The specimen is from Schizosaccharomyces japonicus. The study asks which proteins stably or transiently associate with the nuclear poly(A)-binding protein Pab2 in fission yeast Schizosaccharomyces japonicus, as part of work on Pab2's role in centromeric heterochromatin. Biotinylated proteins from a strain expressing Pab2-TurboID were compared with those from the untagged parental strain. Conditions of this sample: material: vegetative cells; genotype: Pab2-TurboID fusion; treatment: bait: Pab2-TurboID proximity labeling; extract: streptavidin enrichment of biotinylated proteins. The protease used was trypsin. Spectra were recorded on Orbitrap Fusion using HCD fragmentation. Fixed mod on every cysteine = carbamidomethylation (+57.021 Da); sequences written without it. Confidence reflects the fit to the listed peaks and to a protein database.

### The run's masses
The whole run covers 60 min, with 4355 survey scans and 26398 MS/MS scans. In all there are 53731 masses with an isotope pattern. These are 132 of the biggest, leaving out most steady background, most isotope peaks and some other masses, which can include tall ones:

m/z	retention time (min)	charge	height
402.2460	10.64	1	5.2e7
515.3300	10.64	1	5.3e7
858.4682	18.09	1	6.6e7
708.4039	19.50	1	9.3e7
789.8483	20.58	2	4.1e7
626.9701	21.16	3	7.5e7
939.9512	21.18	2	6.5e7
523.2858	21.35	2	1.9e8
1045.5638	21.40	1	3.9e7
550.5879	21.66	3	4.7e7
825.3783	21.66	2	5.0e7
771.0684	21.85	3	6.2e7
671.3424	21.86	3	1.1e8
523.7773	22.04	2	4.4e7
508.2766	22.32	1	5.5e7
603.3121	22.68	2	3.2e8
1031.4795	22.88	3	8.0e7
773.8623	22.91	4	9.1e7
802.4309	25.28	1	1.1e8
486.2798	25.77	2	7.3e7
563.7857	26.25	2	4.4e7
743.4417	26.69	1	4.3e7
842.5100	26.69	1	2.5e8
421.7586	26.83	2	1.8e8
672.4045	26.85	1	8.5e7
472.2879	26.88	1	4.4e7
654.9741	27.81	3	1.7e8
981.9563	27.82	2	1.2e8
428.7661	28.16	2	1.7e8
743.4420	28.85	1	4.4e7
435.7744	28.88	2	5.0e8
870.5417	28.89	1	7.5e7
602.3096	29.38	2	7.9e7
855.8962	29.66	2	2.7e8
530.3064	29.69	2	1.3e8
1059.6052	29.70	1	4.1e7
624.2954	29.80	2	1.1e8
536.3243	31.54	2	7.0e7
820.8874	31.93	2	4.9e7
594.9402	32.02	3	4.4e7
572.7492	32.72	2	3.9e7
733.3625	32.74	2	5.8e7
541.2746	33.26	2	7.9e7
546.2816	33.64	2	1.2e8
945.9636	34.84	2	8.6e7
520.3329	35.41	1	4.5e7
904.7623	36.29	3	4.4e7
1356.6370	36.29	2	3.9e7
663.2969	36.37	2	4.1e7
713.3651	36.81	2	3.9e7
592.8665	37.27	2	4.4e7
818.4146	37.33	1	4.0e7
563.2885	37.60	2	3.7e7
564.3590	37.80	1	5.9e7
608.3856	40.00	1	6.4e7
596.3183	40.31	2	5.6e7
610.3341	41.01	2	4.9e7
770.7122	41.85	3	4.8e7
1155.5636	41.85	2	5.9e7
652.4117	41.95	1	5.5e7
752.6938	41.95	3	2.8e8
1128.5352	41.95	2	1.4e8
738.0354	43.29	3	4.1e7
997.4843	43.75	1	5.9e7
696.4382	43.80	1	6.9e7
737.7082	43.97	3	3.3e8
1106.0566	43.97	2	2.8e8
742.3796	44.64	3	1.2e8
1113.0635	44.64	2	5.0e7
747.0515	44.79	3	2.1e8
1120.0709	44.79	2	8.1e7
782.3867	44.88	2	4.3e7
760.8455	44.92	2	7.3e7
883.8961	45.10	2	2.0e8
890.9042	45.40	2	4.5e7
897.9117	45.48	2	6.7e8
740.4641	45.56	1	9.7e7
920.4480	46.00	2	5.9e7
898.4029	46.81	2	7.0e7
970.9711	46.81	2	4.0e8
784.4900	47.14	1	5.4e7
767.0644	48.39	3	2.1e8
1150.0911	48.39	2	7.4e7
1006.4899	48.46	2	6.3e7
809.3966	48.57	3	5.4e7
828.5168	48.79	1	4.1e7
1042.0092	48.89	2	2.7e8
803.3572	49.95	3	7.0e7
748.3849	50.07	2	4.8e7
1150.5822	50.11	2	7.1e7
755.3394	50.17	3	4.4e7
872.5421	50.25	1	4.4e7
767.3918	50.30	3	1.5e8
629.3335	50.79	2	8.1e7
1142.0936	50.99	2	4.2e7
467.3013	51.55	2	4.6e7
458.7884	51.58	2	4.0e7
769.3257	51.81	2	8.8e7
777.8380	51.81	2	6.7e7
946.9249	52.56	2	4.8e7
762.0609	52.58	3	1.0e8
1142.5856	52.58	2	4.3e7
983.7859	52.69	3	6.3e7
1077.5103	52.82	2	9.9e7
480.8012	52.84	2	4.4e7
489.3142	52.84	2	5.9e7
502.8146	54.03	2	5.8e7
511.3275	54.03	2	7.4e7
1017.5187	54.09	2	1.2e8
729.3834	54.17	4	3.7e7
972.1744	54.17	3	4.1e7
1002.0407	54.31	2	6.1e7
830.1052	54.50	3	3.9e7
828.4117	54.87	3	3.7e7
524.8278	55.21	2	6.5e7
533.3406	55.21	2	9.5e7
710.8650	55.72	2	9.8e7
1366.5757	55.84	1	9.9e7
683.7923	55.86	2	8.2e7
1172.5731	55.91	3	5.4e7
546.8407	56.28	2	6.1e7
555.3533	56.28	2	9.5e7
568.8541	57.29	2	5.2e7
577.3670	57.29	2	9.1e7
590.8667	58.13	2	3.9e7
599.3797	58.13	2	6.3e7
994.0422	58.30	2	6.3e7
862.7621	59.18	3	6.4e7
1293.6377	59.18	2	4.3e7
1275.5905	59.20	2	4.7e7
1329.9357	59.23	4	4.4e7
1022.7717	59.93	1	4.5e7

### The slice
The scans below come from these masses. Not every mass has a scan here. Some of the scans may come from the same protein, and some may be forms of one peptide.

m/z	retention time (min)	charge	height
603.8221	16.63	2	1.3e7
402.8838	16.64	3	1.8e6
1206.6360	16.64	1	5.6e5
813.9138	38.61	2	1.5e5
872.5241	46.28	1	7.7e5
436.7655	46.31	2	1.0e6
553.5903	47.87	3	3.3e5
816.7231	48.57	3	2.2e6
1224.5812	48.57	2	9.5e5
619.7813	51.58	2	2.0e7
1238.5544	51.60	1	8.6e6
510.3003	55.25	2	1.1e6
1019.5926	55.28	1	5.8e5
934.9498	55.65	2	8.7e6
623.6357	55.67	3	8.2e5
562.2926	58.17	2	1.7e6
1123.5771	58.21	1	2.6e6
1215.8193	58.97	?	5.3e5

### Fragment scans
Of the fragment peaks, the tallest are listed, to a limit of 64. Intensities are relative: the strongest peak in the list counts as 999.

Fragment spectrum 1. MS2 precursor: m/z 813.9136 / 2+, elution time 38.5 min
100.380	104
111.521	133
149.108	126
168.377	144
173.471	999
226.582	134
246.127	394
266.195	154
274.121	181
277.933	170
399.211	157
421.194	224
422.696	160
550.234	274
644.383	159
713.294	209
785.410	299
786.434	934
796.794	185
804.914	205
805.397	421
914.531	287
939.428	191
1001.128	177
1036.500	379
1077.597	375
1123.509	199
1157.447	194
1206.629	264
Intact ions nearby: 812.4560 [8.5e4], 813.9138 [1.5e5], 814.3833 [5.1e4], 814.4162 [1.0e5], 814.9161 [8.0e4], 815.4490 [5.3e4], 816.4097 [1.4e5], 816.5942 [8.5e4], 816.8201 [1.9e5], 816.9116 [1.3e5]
Ranking:
1. CLFEYKPLTAEQK, high, 90%
Source protein: Reticulon-like protein (rtn1, B6JZ25)
Fragment assignments:
a2 246.127
b2 274.121
b3 421.194
b4 550.234
b5 713.294
y7 786.434
p-H2O 2+ 804.914
p-NH3 2+ 805.397
y8 914.531
y9 1077.597
y10 1206.629

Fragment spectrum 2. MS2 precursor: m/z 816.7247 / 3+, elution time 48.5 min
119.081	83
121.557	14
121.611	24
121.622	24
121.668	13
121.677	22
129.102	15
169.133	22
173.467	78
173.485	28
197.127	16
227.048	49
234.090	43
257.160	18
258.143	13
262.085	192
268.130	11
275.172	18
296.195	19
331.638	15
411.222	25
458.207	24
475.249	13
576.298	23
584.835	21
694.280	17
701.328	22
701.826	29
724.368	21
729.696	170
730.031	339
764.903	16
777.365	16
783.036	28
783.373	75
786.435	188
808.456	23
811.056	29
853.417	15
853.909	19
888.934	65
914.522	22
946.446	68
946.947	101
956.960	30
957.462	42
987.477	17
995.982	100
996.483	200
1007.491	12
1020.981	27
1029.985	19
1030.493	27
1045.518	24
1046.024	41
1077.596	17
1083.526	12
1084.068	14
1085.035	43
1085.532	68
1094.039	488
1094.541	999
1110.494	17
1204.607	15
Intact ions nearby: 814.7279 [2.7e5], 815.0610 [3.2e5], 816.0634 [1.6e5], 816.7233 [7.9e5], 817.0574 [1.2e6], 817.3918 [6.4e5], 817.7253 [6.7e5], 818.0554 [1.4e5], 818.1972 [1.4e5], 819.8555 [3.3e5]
Compared with scan 1, this peptide measures about 821.34 Da heavier. The peaks in common include scan 1's y7, y8 and y9.
Ranking:
1. TCPVVDAGCLFEYKPLTAEQK and a sodium ion in place of a proton (+21.982 Da), position not fixed by the fragments, high, 90%
Source protein: Reticulon-like protein (rtn1, B6JZ25)
Fragment assignments:
y1-H2O 129.102
a2 234.090
y2-H2O 257.160
y2-NH3 258.143
b2 262.085
y2 275.172
internal PVV 296.195
internal PVVD 411.222
b4 458.207
y4 475.249
y5 576.298
y19 3+ 729.696
y19 3+ iso1 730.031
y20 3+ 783.036
y20 3+ iso1 783.373
y7 786.435
p-NH3 3+ 811.056
y14 2+ 853.417
y15 2+ 888.934
y8 914.522
y16 2+ 946.446
y16 2+ iso1 946.947
y17 2+ 995.982
y17 2+ iso1 996.483
y18 2+ 1045.518
y18 2+ iso1 1046.024
y9 1077.596
y19-H2O 2+ 1085.035
y19-NH3 2+ 1085.532
y19 2+ 1094.039
y19 2+ iso1 1094.541

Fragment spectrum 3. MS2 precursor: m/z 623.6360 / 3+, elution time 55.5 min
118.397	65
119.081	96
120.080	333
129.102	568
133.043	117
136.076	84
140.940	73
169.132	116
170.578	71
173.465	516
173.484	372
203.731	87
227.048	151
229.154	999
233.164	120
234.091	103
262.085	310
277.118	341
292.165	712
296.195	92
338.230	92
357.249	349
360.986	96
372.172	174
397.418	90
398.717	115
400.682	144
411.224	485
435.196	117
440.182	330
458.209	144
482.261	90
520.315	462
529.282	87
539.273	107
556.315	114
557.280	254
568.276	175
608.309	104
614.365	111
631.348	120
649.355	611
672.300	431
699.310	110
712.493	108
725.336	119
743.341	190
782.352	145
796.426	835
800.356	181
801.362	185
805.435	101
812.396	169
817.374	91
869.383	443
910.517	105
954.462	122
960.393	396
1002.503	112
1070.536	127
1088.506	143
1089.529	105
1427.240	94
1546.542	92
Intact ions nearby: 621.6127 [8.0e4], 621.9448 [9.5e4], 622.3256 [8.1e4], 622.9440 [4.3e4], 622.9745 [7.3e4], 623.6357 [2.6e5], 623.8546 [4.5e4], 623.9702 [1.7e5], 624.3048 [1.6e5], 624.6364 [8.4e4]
Ranking:
1. TCPVVDAGCLFEYKPL, very high, 99%
Source protein: Reticulon-like protein (rtn1, B6JZ25)
Fragment assignments:
F immonium 120.080
C(cam) immonium 133.043
Y immonium 136.076
y2 229.154
a2 234.091
b2 262.085
internal FE 277.118
internal YK 292.165
internal PVV 296.195
y3 357.249
y6 2+ 398.717
internal PVVD 411.224
internal FEY 440.182
b4 458.209
internal PVVDA 482.261
y4 520.315
a5 529.282
b5-H2O 539.273
b5 557.280
internal FEYK 568.276
y5-H2O 631.348
y5 649.355
b6 672.300
b7-H2O 725.336
b7 743.341
b8-H2O 782.352
y6 796.426
b8 800.356
b8 iso1 801.362
b9 960.393

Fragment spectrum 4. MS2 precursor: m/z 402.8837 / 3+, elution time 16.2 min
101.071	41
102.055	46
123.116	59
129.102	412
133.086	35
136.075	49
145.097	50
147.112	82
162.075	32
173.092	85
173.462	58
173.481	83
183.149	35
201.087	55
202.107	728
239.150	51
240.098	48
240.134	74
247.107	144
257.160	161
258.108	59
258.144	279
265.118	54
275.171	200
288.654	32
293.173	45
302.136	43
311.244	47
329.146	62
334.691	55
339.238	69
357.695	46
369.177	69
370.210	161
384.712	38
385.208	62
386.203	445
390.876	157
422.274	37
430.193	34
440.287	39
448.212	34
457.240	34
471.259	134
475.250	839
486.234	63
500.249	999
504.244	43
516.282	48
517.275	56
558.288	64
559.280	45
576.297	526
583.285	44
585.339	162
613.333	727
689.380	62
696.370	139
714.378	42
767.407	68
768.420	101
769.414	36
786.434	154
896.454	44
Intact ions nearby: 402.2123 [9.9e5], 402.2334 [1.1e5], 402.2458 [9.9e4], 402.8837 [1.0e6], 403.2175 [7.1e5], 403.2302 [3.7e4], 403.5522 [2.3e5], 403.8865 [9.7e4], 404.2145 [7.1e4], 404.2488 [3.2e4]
Relative to scan 2, the neutral mass is about 1241.52 Da lighter. Shared peaks include scan 2's y2, y4, y5 and y7.
Ranking:
1. EYKPLTAEQK, very high, 99%
Source protein: Reticulon-like protein (rtn1, B6JZ25)
Fragment assignments:
Q immonium 101.071
a1 102.055
y1-H2O 129.102
Y immonium 136.075
internal TA-CO 145.097
y1 147.112
internal TA 173.092
internal AE 201.087
internal EQ-H2O 240.098
y2-H2O 257.160
internal EQ 258.108
y2-NH3 258.144
a2 265.118
y2 275.171
y5 2+ 288.654
internal TAE 302.136
internal AEQ 329.146
internal KPL 339.238
b6-H2O 2+ 357.695
y7-H2O 2+ 384.712
y7-NH3 2+ 385.208
y3-H2O 386.203
internal TAEQ 430.193
internal KPLT 440.287
y4-H2O 457.240
y4 475.250
b4-H2O 500.249
y5-H2O 558.288
y5 576.297
b5-H2O 613.333
y6 689.380
b6-H2O 714.378
y7-H2O 768.420
y7-NH3 769.414
y7 786.434

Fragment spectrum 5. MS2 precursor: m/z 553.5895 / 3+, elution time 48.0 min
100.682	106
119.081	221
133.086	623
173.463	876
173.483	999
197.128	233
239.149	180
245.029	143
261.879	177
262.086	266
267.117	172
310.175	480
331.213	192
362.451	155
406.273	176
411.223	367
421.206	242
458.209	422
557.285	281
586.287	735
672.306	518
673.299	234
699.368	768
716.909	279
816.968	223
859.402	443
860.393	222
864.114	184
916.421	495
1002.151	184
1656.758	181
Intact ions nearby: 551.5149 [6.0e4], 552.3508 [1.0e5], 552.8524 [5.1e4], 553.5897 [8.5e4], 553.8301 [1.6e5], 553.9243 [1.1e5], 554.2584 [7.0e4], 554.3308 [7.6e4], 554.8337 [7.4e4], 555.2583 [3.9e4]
Relative to scan 3, the neutral mass is about 210.14 Da lighter. Recurring here: that scan's b2, b4, b5 and b6. Shifted by that mass: scan 3's y4 to 310.175 (y2 here), y6 to 586.287 (y4 here).
Ranking:
1. TCPVVDAGCLFEYK, very high, 99%
Source protein: Reticulon-like protein (rtn1, B6JZ25)
Fragment assignments:
internal PV 197.128
b2 262.086
y2 310.175
internal PVVD 411.223
y3-H2O 421.206
b4 458.209
b5 557.285
y4 586.287
b6 672.306
y5 699.368
y6 859.402
y7 916.421

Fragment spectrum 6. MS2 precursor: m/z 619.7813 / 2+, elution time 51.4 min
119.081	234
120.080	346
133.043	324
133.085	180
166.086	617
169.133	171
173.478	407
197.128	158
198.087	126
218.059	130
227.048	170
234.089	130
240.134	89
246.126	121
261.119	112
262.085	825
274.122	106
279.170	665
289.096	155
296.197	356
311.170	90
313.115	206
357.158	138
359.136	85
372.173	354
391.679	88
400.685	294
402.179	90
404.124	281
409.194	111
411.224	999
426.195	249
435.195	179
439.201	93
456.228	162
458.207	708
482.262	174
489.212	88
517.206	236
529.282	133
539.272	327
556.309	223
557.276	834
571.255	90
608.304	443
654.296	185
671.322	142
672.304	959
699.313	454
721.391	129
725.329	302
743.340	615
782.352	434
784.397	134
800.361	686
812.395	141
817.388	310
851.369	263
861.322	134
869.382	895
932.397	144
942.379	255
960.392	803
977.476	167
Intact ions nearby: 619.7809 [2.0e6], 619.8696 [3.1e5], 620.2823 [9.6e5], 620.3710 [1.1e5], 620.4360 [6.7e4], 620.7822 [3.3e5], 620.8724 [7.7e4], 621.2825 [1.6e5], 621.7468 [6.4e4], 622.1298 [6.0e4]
Against scan 5, this peptide measures about 420.20 Da lighter. Shared peaks include scan 5's b2, b4, b5 and b6. Shifted by that mass: scan 5's y4 to 166.086 (y1 here), y5 to 279.170 (y2 here), y6 to 439.201 (y3 here).
Ranking:
1. TCPVVDAGCLF, very high, 99%
Source protein: Reticulon-like protein (rtn1, B6JZ25)
Fragment assignments:
F immonium 120.080
C(cam) immonium 133.043
y1 166.086
internal PV-CO 169.133
internal PV 197.128
internal GC 218.059
a2 234.089
internal CL-CO 246.126
b2 262.085
internal CL 274.122
y2 279.170
internal AGC 289.096
internal PVV 296.197
internal CPV 357.158
b3 359.136
internal AGCL 402.179
internal DAGC 404.124
internal PVVD 411.224
y3 439.201
internal CPVV 456.228
b4 458.207
internal PVVDA 482.262
a5 529.282
b5 557.276
b6-H2O 654.296
b6 672.304
b7-H2O 725.329
b7 743.340
b8-H2O 782.352
b8 800.361
a9 932.397
b9-H2O 942.379
b9 960.392
y9 977.476

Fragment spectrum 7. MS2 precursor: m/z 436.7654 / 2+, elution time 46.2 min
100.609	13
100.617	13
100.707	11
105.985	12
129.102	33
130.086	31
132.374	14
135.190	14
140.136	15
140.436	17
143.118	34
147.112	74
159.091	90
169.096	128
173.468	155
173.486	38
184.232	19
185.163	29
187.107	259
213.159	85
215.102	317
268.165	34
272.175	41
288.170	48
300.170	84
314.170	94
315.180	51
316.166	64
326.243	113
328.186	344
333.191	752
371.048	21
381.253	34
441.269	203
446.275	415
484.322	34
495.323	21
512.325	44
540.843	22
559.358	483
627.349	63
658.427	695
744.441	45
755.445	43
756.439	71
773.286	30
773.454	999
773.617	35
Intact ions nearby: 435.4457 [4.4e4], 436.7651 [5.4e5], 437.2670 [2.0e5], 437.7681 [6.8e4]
Ranking:
1. VDVLLWK, very high, 99%
Source protein: Reticulon-like protein (rtn1, B6JZ25)
Fragment assignments:
y1-H2O 129.102
y1-NH3 130.086
y1 147.112
W immonium 159.091
internal VL-CO 185.163
a2 187.107
internal VL 213.159
b2 215.102
internal LW-CO 272.175
internal LW 300.170
b3 314.170
y2-H2O 315.180
y2-NH3 316.166
internal VLL 326.243
internal DVL 328.186
y2 333.191
internal DVLL 441.269
y3 446.275
internal VLLW 512.325
y4 559.358
y5 658.427
y6-H2O 755.445
y6 773.454

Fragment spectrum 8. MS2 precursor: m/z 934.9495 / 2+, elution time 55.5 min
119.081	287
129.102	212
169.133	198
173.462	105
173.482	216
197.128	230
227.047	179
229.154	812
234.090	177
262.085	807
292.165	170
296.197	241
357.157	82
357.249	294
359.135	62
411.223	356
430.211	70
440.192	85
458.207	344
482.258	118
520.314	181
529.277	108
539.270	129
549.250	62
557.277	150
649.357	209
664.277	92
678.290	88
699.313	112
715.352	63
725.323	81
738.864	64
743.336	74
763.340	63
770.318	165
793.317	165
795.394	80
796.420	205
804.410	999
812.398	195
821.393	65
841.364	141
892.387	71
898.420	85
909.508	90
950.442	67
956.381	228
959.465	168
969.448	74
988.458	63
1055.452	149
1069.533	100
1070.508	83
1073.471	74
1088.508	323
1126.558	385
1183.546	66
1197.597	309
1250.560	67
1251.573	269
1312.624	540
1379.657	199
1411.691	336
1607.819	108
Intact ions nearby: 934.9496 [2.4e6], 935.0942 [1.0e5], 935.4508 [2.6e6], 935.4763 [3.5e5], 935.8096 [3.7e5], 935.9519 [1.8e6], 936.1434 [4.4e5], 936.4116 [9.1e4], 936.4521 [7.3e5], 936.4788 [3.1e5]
The same neutral mass as scan 3, in a different charge state and at about the same time. The peaks in common include that scan's b4, b5, b7, y2, y3, y4, y5 and y6.
Ranking:
1. TCPVVDAGCLFEYKPL, very high, 99%
Source protein: Reticulon-like protein (rtn1, B6JZ25)
Fragment assignments:
internal PV-CO 169.133
internal PV 197.128
y2 229.154
a2 234.090
b2 262.085
internal YK 292.165
internal PVV 296.197
internal CPV 357.157
y3 357.249
b3 359.135
internal PVVD 411.223
a4 430.211
b4-H2O 440.192
b4 458.207
internal PVVDA 482.258
y4 520.314
a5 529.277
b5-H2O 539.270
b5 557.277
y5 649.357
b7-H2O 725.323
b7 743.336
y6 796.420
y14 2+ 804.410
y7 909.508
y8 1069.533
b10 1073.471
y9 1126.558
y10 1197.597
y11 1312.624
y12 1411.691
y14 1607.819

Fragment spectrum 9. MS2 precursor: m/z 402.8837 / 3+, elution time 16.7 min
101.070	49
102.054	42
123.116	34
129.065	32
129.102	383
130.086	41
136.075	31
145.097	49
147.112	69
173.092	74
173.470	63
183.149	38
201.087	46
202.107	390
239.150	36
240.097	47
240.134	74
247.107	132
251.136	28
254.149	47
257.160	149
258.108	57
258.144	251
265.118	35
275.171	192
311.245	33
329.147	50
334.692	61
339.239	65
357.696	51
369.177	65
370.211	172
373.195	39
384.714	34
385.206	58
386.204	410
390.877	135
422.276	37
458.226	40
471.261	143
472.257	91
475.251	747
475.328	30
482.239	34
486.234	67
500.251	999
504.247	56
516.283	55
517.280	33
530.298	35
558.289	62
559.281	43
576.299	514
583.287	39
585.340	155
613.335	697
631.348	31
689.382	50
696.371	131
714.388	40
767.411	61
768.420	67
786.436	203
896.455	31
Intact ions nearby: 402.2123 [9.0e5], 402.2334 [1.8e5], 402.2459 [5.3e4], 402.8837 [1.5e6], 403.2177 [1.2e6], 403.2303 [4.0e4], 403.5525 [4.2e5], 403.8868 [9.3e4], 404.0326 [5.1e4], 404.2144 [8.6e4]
Same precursor as scan 4. Recurring here: scan 4's y1, y2, y4, y5, y6 and y7.
Ranking:
1. EYKPLTAEQK, very high, 99%
Source protein: Reticulon-like protein (rtn1, B6JZ25)
Fragment assignments:
Q immonium 101.070
a1 102.054
y1-H2O 129.102
y1-NH3 130.086
Y immonium 136.075
internal TA-CO 145.097
y1 147.112
internal TA 173.092
internal AE 201.087
internal EQ-H2O 240.097
y2-H2O 257.160
internal EQ 258.108
y2-NH3 258.144
a2 265.118
y2 275.171
internal AEQ 329.147
internal KPL 339.239
b6-H2O 2+ 357.696
y7-H2O 2+ 384.714
y7-NH3 2+ 385.206
y3-H2O 386.204
y4-NH3 458.226
y4 475.251
b4-H2O 500.251
y9-H2O 2+ 530.298
y5-H2O 558.289
y5 576.299
b5-H2O 613.335
b5 631.348
y6 689.382
b6-H2O 714.388
y7-H2O 768.420
y7 786.436

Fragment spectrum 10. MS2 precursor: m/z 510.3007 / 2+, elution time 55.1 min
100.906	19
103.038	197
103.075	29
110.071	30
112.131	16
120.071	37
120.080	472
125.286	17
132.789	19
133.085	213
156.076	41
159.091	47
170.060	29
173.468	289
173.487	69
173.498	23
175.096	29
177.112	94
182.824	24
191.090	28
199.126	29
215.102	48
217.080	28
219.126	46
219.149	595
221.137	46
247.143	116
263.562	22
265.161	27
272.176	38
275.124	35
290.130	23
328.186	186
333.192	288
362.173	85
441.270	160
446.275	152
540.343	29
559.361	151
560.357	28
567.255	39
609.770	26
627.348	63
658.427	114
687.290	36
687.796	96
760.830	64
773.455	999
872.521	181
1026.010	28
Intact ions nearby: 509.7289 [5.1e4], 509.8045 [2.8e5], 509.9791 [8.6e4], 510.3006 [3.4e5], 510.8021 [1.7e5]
Relative to scan 7, this peptide measures about 147.07 Da heavier. The peaks in common include that scan's y2, y3, y4, y5 and y6. Shifted by that mass: that scan's b2 to 362.173 (b3 here).
Ranking:
1. FVDVLLWK, very high, 99%
Source protein: Reticulon-like protein (rtn1, B6JZ25)
Fragment assignments:
F immonium 120.080
W immonium 159.091
internal VD 215.102
a2 219.149
b2 247.143
internal DVL 328.186
y2 333.192
b3 362.173
internal DVLL 441.270
y3 446.275
y4 559.361
y5 658.427
y6 773.455
y7 872.521

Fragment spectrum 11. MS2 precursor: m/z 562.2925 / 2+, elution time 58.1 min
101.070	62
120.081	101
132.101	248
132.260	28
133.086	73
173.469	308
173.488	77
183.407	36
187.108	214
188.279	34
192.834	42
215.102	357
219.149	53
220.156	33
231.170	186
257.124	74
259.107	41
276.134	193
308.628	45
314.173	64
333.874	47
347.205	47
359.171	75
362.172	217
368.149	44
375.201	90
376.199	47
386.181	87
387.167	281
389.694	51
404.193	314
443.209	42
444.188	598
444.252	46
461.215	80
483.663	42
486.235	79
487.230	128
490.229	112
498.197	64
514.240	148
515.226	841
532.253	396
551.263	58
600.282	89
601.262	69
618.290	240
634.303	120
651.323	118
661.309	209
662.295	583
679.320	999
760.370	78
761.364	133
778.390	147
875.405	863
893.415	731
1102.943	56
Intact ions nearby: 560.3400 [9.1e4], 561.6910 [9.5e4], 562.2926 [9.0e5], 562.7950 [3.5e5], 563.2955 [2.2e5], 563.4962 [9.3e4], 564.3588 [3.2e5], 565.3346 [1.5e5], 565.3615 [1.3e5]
Ranking:
1. QFQGAFVDVL, very high, 99%
Source protein: Reticulon-like protein (rtn1, B6JZ25)
Fragment assignments:
a1 101.070
F immonium 120.081
y1 132.101
internal VD-CO 187.108
internal VD 215.102
y2 231.170
internal QGA 257.124
b2-NH3 259.107
b2 276.134
internal VDV 314.173
internal FVD 362.172
internal GAFV 375.201
a3 376.199
b3-H2O 386.181
b3-NH3 387.167
b3 404.193
b4-H2O 443.209
b4-NH3 444.188
b4 461.215
b5-H2O 514.240
b5-NH3 515.226
b5 532.253
a6 651.323
b6-H2O 661.309
b6-NH3 662.295
b6 679.320
b7-H2O 760.370
b7-NH3 761.364
b7 778.390
b8-H2O 875.405
b8 893.415

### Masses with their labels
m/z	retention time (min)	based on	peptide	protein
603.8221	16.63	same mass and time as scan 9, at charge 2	EYKPLTAEQK	rtn1
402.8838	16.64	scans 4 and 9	EYKPLTAEQK	rtn1
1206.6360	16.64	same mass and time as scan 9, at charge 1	EYKPLTAEQK	rtn1
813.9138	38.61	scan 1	CLFEYKPLTAEQK	rtn1
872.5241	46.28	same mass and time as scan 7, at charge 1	VDVLLWK	rtn1
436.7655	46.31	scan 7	VDVLLWK	rtn1
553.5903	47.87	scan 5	TCPVVDAGCLFEYK	rtn1
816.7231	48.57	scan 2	TCPVVDAGCLFEYKPLTAEQK, carrying a sodium ion in place of a proton (+21.982 Da) at an undetermined site	rtn1
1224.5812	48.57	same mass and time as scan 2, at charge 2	TCPVVDAGCLFEYKPLTAEQK plus a sodium ion in place of a proton (+21.982 Da), site not determined	rtn1
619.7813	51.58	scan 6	TCPVVDAGCLF	rtn1
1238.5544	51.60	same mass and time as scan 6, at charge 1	TCPVVDAGCLF	rtn1
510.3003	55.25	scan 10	FVDVLLWK	rtn1
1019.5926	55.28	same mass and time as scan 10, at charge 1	FVDVLLWK	rtn1
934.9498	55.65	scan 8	TCPVVDAGCLFEYKPL	rtn1
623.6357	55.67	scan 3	TCPVVDAGCLFEYKPL	rtn1
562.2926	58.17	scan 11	QFQGAFVDVL	rtn1
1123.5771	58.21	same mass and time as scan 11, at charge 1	QFQGAFVDVL	rtn1
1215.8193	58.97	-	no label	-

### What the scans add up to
- Scans 1, 2, 3, 4, 5, 6, 7, 8, 9, 10 and 11: 9 peptides of Reticulon-like protein (rtn1, B6JZ25). These scans cover residues 201-234 of its 425 residues.